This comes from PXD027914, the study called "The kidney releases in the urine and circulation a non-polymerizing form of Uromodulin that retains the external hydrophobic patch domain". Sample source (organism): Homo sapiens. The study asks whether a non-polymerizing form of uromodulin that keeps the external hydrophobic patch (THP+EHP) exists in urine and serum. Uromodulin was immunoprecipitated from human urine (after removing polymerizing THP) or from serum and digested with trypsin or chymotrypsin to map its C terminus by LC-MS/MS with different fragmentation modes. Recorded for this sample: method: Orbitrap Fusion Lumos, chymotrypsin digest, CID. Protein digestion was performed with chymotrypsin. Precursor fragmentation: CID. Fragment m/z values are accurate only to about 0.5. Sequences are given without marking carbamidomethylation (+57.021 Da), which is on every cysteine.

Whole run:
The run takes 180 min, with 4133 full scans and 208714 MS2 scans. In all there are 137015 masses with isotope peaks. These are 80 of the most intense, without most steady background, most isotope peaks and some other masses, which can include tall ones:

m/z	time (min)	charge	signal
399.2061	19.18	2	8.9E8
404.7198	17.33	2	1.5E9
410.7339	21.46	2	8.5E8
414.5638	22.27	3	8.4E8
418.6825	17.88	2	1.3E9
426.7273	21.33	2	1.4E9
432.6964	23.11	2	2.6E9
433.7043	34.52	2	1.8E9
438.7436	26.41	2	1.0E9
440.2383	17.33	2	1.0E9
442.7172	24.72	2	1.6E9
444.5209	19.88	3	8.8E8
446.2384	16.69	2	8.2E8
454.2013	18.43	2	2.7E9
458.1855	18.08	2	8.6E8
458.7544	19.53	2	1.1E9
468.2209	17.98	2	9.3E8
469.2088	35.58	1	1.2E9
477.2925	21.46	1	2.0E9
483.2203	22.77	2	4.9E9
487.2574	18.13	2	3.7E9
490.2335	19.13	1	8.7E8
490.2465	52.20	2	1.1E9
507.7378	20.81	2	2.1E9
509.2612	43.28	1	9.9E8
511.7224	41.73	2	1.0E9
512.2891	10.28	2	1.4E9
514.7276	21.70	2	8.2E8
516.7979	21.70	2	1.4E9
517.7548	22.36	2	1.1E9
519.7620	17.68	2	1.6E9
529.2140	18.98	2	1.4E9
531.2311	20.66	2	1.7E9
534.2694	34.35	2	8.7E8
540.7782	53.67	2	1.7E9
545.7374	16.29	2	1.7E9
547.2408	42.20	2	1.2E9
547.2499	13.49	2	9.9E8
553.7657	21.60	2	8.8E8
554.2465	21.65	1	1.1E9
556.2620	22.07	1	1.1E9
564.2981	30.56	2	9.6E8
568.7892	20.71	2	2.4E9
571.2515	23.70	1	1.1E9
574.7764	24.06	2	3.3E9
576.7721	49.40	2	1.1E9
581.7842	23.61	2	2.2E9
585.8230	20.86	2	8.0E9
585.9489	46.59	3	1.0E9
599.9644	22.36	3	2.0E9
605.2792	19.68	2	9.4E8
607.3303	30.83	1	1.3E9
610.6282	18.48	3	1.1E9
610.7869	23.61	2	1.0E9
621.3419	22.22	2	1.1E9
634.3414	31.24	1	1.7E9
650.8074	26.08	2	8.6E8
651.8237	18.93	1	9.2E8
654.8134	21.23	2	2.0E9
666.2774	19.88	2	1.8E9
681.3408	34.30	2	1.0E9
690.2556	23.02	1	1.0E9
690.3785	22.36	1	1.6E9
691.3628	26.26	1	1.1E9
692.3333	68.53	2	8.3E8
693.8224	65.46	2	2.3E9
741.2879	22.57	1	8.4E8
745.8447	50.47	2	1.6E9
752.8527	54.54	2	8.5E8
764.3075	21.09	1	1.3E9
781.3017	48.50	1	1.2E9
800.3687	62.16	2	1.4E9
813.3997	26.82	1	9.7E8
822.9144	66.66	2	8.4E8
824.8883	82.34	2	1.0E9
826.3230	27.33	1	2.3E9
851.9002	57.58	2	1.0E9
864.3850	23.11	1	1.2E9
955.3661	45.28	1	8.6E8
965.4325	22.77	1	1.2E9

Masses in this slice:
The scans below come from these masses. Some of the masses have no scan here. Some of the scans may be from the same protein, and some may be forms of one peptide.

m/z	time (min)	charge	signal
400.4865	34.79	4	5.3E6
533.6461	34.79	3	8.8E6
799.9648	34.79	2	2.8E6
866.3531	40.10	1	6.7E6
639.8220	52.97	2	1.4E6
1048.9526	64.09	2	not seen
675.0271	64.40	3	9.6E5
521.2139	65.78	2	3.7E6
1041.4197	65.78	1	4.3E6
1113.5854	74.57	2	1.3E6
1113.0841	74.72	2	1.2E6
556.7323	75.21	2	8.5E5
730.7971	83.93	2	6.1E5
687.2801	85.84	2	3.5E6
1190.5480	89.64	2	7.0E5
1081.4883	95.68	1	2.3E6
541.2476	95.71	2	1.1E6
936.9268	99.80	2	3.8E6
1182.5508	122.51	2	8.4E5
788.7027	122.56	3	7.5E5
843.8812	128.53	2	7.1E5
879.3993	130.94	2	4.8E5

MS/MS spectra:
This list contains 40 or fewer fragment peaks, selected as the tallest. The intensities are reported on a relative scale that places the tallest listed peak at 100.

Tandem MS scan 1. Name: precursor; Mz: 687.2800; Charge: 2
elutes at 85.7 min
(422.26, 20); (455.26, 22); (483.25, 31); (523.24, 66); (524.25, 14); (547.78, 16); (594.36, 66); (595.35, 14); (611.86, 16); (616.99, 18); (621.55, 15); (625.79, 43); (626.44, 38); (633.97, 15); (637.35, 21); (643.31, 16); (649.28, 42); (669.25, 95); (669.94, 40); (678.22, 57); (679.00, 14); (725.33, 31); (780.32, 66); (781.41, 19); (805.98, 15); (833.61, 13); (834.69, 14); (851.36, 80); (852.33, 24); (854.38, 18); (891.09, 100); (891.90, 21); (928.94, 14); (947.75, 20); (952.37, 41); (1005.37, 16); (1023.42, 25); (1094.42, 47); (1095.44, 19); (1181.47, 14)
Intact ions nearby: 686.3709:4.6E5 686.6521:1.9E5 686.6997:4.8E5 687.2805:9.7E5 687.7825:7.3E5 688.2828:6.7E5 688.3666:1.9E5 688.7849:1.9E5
Labelled peaks:
  422.26 y5
  523.24 y6 +T
  594.36 y7 +A
  725.33 y8 +M
  854.38 y9 +E
  649.28 b5
  780.32 b6 +M
  851.36 b7 +A
  952.37 b8 +T
  1023.42 b9 +A
  1094.42 b10 +A
  1181.47 b11 +S
  1005.37 b9-H2O
  678.22 parent-H2O^2
  524.25 y6 iso1
  595.35 y7 iso1
  781.41 b6 iso1
  852.33 b7 iso1
  1095.44 b10 iso1
Ranked matches:
* DFEQEMATAASSS | firm, 99%
From: Actin, cytoplasmic 2 (ACTG1, P63261) (or a close relative)

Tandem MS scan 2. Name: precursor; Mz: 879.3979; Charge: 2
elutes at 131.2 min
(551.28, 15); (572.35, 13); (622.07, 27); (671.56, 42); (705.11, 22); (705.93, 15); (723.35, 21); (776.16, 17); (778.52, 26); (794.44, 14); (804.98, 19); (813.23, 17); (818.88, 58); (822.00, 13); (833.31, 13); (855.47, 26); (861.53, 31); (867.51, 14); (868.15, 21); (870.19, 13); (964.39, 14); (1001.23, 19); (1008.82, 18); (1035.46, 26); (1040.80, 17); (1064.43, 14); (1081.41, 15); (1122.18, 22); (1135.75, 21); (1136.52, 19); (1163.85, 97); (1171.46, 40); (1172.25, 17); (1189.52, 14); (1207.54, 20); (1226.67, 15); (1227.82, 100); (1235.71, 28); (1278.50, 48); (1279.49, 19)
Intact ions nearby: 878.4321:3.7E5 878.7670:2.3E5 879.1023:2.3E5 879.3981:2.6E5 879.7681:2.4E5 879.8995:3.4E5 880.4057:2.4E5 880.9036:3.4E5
Labelled peaks:
  551.28 y6
  723.35 y8 +TA
  794.44 y9 +A
  833.31 b7
  964.39 b8 +M
  1035.46 b9 +A
  1207.54 b11 +TA
  1278.50 b12 +A
  1189.52 b11-H2O
  1279.49 b12 iso1
Ranked matches:
* ALDFEQEMATAASSSSL | good, 90%
From: Actin, cytoplasmic 2 (ACTG1, P63261) (or a close relative)

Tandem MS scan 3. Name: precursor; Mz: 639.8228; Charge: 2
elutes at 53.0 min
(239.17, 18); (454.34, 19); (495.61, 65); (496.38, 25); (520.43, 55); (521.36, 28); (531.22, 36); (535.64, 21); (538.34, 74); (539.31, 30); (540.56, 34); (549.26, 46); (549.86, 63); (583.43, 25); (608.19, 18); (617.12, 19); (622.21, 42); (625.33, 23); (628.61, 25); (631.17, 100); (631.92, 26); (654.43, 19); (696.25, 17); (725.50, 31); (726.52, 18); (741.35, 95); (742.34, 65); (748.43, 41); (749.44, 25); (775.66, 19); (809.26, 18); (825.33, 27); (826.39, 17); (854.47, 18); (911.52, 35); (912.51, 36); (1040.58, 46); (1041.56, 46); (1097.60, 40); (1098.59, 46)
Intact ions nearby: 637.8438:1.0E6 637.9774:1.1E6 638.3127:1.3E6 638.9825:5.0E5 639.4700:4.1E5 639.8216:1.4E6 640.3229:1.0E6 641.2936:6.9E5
Labelled peaks:
  239.17 y2 +GY
  531.22 y4 +YE
  741.35 y6 +PI
  538.34 b5
  748.43 b7 +PI
  911.52 b8 +Y
  1040.58 b9 +E
  1097.60 b10 +G
  549.26 b10^2
  631.17 parent-H2O^2
  539.31 b5 iso1
  749.44 b7 iso1
Ranked matches:
* VTHTVPIYEGY | firm, 99%
From: Actin, cytoplasmic 2 (ACTG1, P63261) (or a close relative)

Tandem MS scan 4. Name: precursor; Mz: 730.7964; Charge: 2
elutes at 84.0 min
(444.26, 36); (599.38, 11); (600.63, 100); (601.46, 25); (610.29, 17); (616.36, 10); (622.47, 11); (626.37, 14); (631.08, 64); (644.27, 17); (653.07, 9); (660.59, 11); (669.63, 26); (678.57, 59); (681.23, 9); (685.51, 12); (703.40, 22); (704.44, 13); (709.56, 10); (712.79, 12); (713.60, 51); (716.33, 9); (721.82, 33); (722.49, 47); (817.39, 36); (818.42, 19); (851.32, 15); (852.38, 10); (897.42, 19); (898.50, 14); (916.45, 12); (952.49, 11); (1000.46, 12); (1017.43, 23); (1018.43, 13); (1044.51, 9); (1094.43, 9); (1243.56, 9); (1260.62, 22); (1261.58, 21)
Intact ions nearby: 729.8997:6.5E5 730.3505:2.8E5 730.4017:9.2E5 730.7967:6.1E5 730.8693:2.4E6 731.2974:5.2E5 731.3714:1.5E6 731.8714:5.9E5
Against scan 1, this peptide measures about 87.03 Da heavier. Recurring here: scan 1's b7, b8 and b10. Moved by the same mass: that scan's y6 to 610.29 (y7 here), y7 to 681.23 (y8 here).
Labelled peaks:
  610.29 y7
  681.23 y8 +A
  851.32 b7
  952.49 b8 +T
  1094.43 b10 +AA
  631.08 b5-H2O
  721.82 parent-H2O^2
  852.38 b7 iso1
Ranked matches:
* DFEQEMATAASSSS | fair, 80%
* something else | speculative, 20%
From: Actin, cytoplasmic 2 (ACTG1, P63261) (or a close relative), if the peptide is right

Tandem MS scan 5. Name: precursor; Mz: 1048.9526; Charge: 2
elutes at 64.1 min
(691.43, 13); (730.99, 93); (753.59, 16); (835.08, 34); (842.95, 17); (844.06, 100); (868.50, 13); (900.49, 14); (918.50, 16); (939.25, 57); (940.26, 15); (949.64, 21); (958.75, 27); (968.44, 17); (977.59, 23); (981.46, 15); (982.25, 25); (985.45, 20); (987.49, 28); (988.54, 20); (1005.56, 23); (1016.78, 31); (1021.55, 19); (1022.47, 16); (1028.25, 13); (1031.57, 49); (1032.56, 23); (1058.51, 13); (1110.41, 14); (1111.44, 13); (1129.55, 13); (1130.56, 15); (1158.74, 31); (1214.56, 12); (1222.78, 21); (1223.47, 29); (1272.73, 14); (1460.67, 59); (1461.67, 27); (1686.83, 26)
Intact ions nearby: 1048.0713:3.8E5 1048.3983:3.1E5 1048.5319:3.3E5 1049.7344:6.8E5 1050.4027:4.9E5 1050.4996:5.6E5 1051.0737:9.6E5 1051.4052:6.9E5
Labelled peaks:
  900.49 y8
  987.49 y9 +S
  1058.51 y10 +A
  1129.55 y11 +A
  968.44 b8
  1110.41 b10 +AA
  988.54 y9 iso1
Ranked matches:
* DFEQEM(ox)ATAASSSSLEKSY | good, 90%
From: Actin, cytoplasmic 2 (ACTG1, P63261) (or a close relative)

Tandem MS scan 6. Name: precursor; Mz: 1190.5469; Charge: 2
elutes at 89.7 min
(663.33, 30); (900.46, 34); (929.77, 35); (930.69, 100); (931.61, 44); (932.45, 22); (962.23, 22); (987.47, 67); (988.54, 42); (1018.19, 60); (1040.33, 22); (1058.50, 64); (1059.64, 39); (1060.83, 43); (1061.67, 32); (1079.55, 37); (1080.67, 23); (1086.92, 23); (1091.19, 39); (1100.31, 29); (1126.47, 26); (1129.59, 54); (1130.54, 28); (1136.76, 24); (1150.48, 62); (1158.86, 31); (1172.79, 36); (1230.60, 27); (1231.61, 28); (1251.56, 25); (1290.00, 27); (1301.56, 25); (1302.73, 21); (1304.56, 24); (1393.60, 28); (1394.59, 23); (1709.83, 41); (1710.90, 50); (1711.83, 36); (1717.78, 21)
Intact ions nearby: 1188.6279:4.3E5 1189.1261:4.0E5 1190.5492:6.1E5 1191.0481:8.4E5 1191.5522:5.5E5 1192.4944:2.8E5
Relative to scan 5, this peptide measures about 283.19 Da heavier. Recurring here: scan 5's y8, y9, y10 and y11. Shifted by that mass: that scan's b8 to 1251.56 (b11 here), b10 to 1393.60 (b13 here).
Labelled peaks:
  900.46 y8
  987.47 y9 +S
  1058.50 y10 +A
  1129.59 y11 +A
  1230.60 y12 +T
  1301.56 y13 +A
  932.45 b8
  1079.55 b9 +M(ox)
  1150.48 b10 +A
  1251.56 b11 +T
  1393.60 b13 +AA
  1100.31 b21^2
  1304.56 b12-H2O
  988.54 y9 iso1
  1059.64 y10 iso1
  1080.67 b9 iso1
  1130.54 y11 iso1
  1302.73 y13 iso1
  1394.59 b13 iso1
Ranked matches:
* VALDFEQEM(ox)ATAASSSSLEKSY | good, 90%
From: Actin, cytoplasmic 2 (ACTG1, P63261) (or a close relative)

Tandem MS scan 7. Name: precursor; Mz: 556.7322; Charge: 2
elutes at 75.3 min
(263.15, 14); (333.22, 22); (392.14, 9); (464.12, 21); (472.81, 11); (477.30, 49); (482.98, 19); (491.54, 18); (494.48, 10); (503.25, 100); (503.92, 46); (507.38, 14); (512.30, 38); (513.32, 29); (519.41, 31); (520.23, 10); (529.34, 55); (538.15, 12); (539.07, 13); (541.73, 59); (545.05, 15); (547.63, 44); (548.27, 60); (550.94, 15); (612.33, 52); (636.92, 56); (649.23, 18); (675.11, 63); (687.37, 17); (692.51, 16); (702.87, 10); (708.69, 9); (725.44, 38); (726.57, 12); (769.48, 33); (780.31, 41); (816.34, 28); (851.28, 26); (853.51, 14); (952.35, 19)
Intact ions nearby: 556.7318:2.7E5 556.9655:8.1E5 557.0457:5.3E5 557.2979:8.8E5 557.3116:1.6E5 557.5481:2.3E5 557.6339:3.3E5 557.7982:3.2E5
Compared with scan 1, this peptide measures about 261.10 Da lighter. The peaks in common include scan 1's b5, b6, b7 and b8. Shifted by that mass: scan 1's y7 to 333.22 (y4 here), y8 to 464.12 (y5 here).
Labelled peaks:
  333.22 y4
  464.12 y5 +M
  263.15 b2 +DF
  392.14 b3 +E
  520.23 b4 +Q
  649.23 b5 +E
  780.31 b6 +M
  851.28 b7 +A
  952.35 b8 +T
  503.25 b4-NH3
  547.63 parent-H2O^2
Ranked matches:
* DFEQEMATAA | firm, 99%
From: Actin, cytoplasmic 2 (ACTG1, P63261) (or a close relative)

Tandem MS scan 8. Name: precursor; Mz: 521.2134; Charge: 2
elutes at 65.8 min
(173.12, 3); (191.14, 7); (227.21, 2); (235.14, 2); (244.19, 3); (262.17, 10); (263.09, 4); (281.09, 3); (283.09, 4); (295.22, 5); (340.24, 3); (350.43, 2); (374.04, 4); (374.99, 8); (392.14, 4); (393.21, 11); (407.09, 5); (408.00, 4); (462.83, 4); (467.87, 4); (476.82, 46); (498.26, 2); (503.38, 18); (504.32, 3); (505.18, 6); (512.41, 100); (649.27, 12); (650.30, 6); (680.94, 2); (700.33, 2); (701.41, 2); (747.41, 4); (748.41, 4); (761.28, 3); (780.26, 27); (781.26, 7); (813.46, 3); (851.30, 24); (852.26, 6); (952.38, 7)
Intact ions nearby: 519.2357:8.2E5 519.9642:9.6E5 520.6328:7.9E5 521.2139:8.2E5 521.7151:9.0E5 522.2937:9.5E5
Compared with scan 7, the neutral mass is about 71.04 Da lighter. Shared peaks include scan 7's b2, b3, b5, b6, b7 and b8. Shifted by that mass: scan 7's y4 to 262.17 (y3 here), y5 to 393.21 (y4 here).
Labelled peaks:
  191.14 y2 +TA
  262.17 y3 +A
  393.21 y4 +M
  263.09 b2 +DF
  392.14 b3 +E
  649.27 b5 +QE
  780.26 b6 +M
  851.30 b7 +A
  952.38 b8 +T
  173.12 y2-H2O
  244.19 y3-H2O
  761.28 y7-H2O
  235.14 a2
  512.41 parent-H2O^2
  781.26 b6 iso1
  852.26 b7 iso1
Ranked matches:
* DFEQEMATA | firm, 99%
From: Actin, cytoplasmic 2 (ACTG1, P63261) (or a close relative)

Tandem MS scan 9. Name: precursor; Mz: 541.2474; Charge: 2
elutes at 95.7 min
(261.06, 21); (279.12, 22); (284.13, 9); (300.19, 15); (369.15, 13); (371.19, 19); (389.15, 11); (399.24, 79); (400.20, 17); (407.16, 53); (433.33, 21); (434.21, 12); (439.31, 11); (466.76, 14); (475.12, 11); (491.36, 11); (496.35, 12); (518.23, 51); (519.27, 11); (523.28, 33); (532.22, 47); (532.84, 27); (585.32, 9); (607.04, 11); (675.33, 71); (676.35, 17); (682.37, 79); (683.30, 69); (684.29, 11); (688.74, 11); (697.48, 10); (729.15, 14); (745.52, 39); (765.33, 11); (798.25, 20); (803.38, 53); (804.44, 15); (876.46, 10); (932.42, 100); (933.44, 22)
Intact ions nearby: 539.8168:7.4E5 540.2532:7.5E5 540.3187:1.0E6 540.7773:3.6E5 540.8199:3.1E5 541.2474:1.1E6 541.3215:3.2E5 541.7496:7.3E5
Labelled peaks:
  279.12 y2 +EM
  407.16 y3 +Q
  683.30 y5 +FE
  798.25 y6 +D
  284.13 b3 +VAL
  399.24 b4 +D
  675.33 b6 +FE
  803.38 b7 +Q
  932.42 b8 +E
  261.06 y2-H2O
  389.15 y3-H2O
  371.19 a4
  532.22 parent-H2O^2
  400.20 b4 iso1
  676.35 b6 iso1
  684.29 y5 iso1
  804.44 b7 iso1
  933.44 b8 iso1
Ranked matches:
* VALDFEQEM | firm, 99%
From: Actin, cytoplasmic 2 (ACTG1, P63261) (or a close relative)

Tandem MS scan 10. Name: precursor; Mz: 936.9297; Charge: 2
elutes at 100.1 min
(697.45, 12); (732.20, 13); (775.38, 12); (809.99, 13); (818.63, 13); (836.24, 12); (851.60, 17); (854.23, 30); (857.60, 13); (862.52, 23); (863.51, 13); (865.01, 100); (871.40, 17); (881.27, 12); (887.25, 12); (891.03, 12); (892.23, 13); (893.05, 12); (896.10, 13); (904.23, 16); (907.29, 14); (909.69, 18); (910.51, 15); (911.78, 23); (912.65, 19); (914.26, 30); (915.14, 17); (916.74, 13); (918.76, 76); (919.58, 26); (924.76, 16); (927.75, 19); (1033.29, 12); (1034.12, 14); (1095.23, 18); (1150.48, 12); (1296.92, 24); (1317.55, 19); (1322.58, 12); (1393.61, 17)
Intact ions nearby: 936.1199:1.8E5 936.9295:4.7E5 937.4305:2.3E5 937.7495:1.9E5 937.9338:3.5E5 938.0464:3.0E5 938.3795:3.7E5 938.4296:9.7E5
Relative to scan 2, this peptide measures about 115.06 Da heavier. Shifted by that mass: scan 2's b9 to 1150.48 (b10 here), b11 to 1322.58 (b12 here), b12 to 1393.61 (b13 here).
Labelled peaks:
  1150.48 b10
  1322.58 b12 +TA
  1393.61 b13 +A
  914.26 b8-H2O
  775.38 a7
  915.14 b8-H2O iso1
Ranked matches:
* VALDFEQEM(ox)ATAASSSSL | tentative, 60%
* something else | tentative, 40%
From: Actin, cytoplasmic 2 (ACTG1, P63261) (or a close relative), if the peptide is right

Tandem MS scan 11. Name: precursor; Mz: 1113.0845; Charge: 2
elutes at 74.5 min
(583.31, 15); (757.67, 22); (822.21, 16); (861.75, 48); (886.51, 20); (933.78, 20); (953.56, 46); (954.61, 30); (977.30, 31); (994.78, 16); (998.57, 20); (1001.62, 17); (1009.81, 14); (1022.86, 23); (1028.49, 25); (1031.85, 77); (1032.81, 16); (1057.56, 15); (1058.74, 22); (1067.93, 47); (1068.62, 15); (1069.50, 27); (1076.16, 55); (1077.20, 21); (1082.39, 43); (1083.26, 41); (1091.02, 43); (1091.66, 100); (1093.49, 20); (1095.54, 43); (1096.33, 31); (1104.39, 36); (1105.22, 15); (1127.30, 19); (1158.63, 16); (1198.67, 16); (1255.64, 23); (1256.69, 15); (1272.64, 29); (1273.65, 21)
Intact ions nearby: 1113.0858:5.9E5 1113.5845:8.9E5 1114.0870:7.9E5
Labelled peaks:
  583.31 y4
  953.56 y7 +IKE
  1068.62 y8 +D
  861.75 y13^2
  1001.62 b9
  1272.64 b11 +RD
  757.67 b13^2 +IK
  1255.64 b11-NH3
  1104.39 parent-H2O^2
  954.61 y7 iso1
  1256.69 b11-NH3 iso1
  1273.65 b11 iso1
Ranked matches:
* TTTAEREIVRDIKEKLCY | good, 90%
From: Actin, cytoplasmic 2 (ACTG1, P63261) (or a close relative)

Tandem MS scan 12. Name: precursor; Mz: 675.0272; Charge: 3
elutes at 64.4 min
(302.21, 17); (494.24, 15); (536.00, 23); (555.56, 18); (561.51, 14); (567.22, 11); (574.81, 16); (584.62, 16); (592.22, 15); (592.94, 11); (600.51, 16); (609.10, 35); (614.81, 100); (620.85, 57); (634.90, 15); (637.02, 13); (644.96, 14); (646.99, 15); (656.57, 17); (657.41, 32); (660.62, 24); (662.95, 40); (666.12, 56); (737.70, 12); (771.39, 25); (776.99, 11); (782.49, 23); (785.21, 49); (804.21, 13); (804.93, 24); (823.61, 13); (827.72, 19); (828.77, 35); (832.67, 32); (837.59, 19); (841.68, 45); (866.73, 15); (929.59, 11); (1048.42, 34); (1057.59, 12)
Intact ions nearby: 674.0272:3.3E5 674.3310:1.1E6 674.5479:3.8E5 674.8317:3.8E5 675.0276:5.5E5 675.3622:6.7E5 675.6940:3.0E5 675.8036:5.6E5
Labelled peaks:
  574.81 y13^3
  302.21 b3 +TAE
  536.00 b9^2
  592.22 b10^2 +I
  656.57 b11^2 +K
  785.21 b13^2 +EK
  841.68 b14^2 +L
  561.51 b14^3
  614.81 b15^3 +C
  782.49 b7-NH3
  832.67 b14-H2O^2
  771.39 a7
Ranked matches:
* TAEREIVRDIKEKLCY | fair, 75%
* something else | speculative, 25%
From: Actin, cytoplasmic 2 (ACTG1, P63261) (or a close relative), if the peptide is right

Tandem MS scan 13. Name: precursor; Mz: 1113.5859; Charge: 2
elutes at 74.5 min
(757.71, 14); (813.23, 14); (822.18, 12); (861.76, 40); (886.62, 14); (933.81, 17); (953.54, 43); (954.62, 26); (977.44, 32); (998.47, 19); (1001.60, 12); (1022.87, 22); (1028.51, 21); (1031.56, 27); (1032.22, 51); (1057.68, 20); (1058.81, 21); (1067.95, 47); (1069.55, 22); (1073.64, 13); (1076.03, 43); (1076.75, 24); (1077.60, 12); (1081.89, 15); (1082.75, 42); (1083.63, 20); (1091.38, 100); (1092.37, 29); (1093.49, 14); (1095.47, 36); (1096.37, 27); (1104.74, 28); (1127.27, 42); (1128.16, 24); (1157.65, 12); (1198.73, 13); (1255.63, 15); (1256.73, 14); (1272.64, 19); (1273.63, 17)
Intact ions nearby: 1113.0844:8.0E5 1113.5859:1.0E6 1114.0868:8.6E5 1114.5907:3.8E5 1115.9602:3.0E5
Labelled peaks:
  953.54 y7
  861.76 y13^2
  1001.60 b9
  1157.65 b10 +R
  1272.64 b11 +D
  1255.63 b11-NH3
  954.62 y7 iso1
  1256.73 b11-NH3 iso1
  1273.63 b11 iso1
Ranked matches:
* TTTAEREIVRDIKEKLCY selected as M+1 | good, 90%
From: Actin, cytoplasmic 2 (ACTG1, P63261) (or a close relative)

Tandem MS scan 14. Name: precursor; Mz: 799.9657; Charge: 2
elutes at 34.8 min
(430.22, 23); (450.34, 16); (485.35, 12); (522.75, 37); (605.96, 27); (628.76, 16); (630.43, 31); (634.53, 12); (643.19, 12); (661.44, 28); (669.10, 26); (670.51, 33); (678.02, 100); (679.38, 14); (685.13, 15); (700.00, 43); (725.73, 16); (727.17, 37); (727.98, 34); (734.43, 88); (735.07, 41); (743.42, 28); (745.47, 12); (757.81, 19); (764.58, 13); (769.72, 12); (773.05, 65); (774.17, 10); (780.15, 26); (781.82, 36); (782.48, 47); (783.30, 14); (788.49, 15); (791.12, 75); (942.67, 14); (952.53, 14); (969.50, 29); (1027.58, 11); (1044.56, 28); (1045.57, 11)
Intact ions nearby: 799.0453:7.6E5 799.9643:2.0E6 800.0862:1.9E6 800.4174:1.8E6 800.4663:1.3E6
Labelled peaks:
  630.43 y5
  745.47 y6 +D
  700.00 y11^2
  764.58 y12^2 +E
  969.50 b8
  605.96 b10^2 +IK
  670.51 b11^2 +E
  734.43 b12^2 +K
  952.53 b8-NH3
  791.12 parent-H2O^2
Ranked matches:
* AEREIVRDIKEKL | firm, 99%
From: Actin, cytoplasmic 2 (ACTG1, P63261) (or a close relative)

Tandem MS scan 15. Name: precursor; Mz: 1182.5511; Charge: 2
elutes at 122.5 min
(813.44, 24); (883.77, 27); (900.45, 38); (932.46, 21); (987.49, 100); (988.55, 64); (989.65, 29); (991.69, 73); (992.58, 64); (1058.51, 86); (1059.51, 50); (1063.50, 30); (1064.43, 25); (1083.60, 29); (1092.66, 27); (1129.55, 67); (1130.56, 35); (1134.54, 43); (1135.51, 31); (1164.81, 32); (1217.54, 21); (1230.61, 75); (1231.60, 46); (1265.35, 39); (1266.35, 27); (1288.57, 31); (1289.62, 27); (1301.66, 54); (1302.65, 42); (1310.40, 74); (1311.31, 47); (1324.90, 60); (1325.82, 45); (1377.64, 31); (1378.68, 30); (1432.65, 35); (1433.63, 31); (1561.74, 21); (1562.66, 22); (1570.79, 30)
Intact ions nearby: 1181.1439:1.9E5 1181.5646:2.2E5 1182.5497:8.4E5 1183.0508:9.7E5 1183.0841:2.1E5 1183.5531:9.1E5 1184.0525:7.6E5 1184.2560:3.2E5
Compared with scan 6, the neutral mass is about 15.99 Da lighter. Shared peaks include scan 6's b8, y8, y9, y10, y11, y12 and y13. Moved by the same mass: scan 6's b9 to 1063.50, b10 to 1134.54, b13 to 1377.64.
Labelled peaks:
  813.44 y7
  900.45 y8 +S
  987.49 y9 +S
  1058.51 y10 +A
  1129.55 y11 +A
  1230.61 y12 +T
  1301.66 y13 +A
  1432.65 y14 +M
  1561.74 y15 +E
  932.46 b8
  1063.50 b9 +M
  1134.54 b10 +A
  1377.64 b13 +TAA
  1217.54 b11-H2O
  1288.57 b12-H2O
  988.55 y9 iso1
  1059.51 y10 iso1
  1064.43 b9 iso1
  1130.56 y11 iso1
  1135.51 b10 iso1
  1231.60 y12 iso1
  1302.65 y13 iso1
  1378.68 b13 iso1
  1433.63 y14 iso1
  1562.66 y15 iso1
Ranked matches:
* VALDFEQEMATAASSSSLEKSY | good, 90%
From: Actin, cytoplasmic 2 (ACTG1, P63261) (or a close relative)

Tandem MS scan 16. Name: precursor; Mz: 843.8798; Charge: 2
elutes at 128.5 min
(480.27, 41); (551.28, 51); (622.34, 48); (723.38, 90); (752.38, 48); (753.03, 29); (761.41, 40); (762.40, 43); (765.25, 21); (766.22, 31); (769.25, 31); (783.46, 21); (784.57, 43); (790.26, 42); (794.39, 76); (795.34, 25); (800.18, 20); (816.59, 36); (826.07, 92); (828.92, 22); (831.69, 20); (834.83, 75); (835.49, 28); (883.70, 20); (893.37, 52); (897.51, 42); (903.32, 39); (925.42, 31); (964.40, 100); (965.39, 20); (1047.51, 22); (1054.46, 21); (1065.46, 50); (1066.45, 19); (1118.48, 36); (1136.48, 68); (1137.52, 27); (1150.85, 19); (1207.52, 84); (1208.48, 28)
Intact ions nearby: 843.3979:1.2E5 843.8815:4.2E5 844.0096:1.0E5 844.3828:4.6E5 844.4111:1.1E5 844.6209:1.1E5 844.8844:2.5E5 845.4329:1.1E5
Compared with scan 2, this peptide measures about 71.04 Da lighter. Shared peaks include that scan's y6, y8 and y9. Shifted by that mass: scan 2's b7 to 762.40 (b6 here), b8 to 893.37 (b7 here), b9 to 964.40 (b8 here), b11 to 1136.48 (b10 here), b12 to 1207.52 (b11 here).
Labelled peaks:
  480.27 y5
  551.28 y6 +A
  622.34 y7 +A
  723.38 y8 +T
  794.39 y9 +A
  925.42 y10 +M
  1054.46 y11 +E
  762.40 b6
  893.37 b7 +M
  964.40 b8 +A
  1065.46 b9 +T
  1136.48 b10 +A
  1207.52 b11 +A
  1047.51 b9-H2O
  1118.48 b10-H2O
  834.83 parent-H2O^2
  795.34 y9 iso1
  965.39 b8 iso1
  1066.45 b9 iso1
  1137.52 b10 iso1
  1208.48 b11 iso1
Ranked matches:
* LDFEQEMATAASSSSL | good, 90%
From: Actin, cytoplasmic 2 (ACTG1, P63261) (or a close relative)

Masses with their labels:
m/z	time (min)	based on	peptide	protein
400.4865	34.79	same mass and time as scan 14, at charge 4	AEREIVRDIKEKL	ACTG1 (or a close relative)
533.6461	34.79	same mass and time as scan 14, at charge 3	AEREIVRDIKEKL	ACTG1 (or a close relative)
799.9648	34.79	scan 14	AEREIVRDIKEKL	ACTG1 (or a close relative)
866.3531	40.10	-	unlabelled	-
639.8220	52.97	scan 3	VTHTVPIYEGY	ACTG1 (or a close relative)
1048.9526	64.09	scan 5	DFEQEM(ox)ATAASSSSLEKSY	ACTG1 (or a close relative)
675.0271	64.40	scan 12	TAEREIVRDIKEKLCY (uncertain)	ACTG1 (or a close relative), if the peptide is right
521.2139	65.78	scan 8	DFEQEMATA	ACTG1 (or a close relative)
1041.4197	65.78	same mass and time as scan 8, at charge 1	DFEQEMATA	ACTG1 (or a close relative)
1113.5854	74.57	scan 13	TTTAEREIVRDIKEKLCY selected as M+1	ACTG1 (or a close relative)
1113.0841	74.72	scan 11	TTTAEREIVRDIKEKLCY	ACTG1 (or a close relative)
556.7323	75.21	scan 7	DFEQEMATAA	ACTG1 (or a close relative)
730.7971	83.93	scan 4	DFEQEMATAASSSS (uncertain)	ACTG1 (or a close relative), if the peptide is right
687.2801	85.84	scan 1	DFEQEMATAASSS	ACTG1 (or a close relative)
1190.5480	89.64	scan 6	VALDFEQEM(ox)ATAASSSSLEKSY	ACTG1 (or a close relative)
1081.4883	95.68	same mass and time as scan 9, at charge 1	VALDFEQEM	ACTG1 (or a close relative)
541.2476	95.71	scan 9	VALDFEQEM	ACTG1 (or a close relative)
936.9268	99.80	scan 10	VALDFEQEM(ox)ATAASSSSL (uncertain)	ACTG1 (or a close relative), if the peptide is right
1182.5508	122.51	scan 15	VALDFEQEMATAASSSSLEKSY	ACTG1 (or a close relative)
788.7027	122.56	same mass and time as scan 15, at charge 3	VALDFEQEMATAASSSSLEKSY	ACTG1 (or a close relative)
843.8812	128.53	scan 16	LDFEQEMATAASSSSL	ACTG1 (or a close relative)
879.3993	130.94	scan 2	ALDFEQEMATAASSSSL	ACTG1 (or a close relative)

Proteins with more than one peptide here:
- Scans 1, 2, 3, 5, 6, 7, 8, 9, 11, 13, 14, 15 and 16: 11 peptides of Actin, cytoplasmic 2 (ACTG1, P63261). These scans cover residues 159-169 and 201-240 of its 375 residues. Each could also come from a close relative. Scans 4, 10 and 12 may belong here too.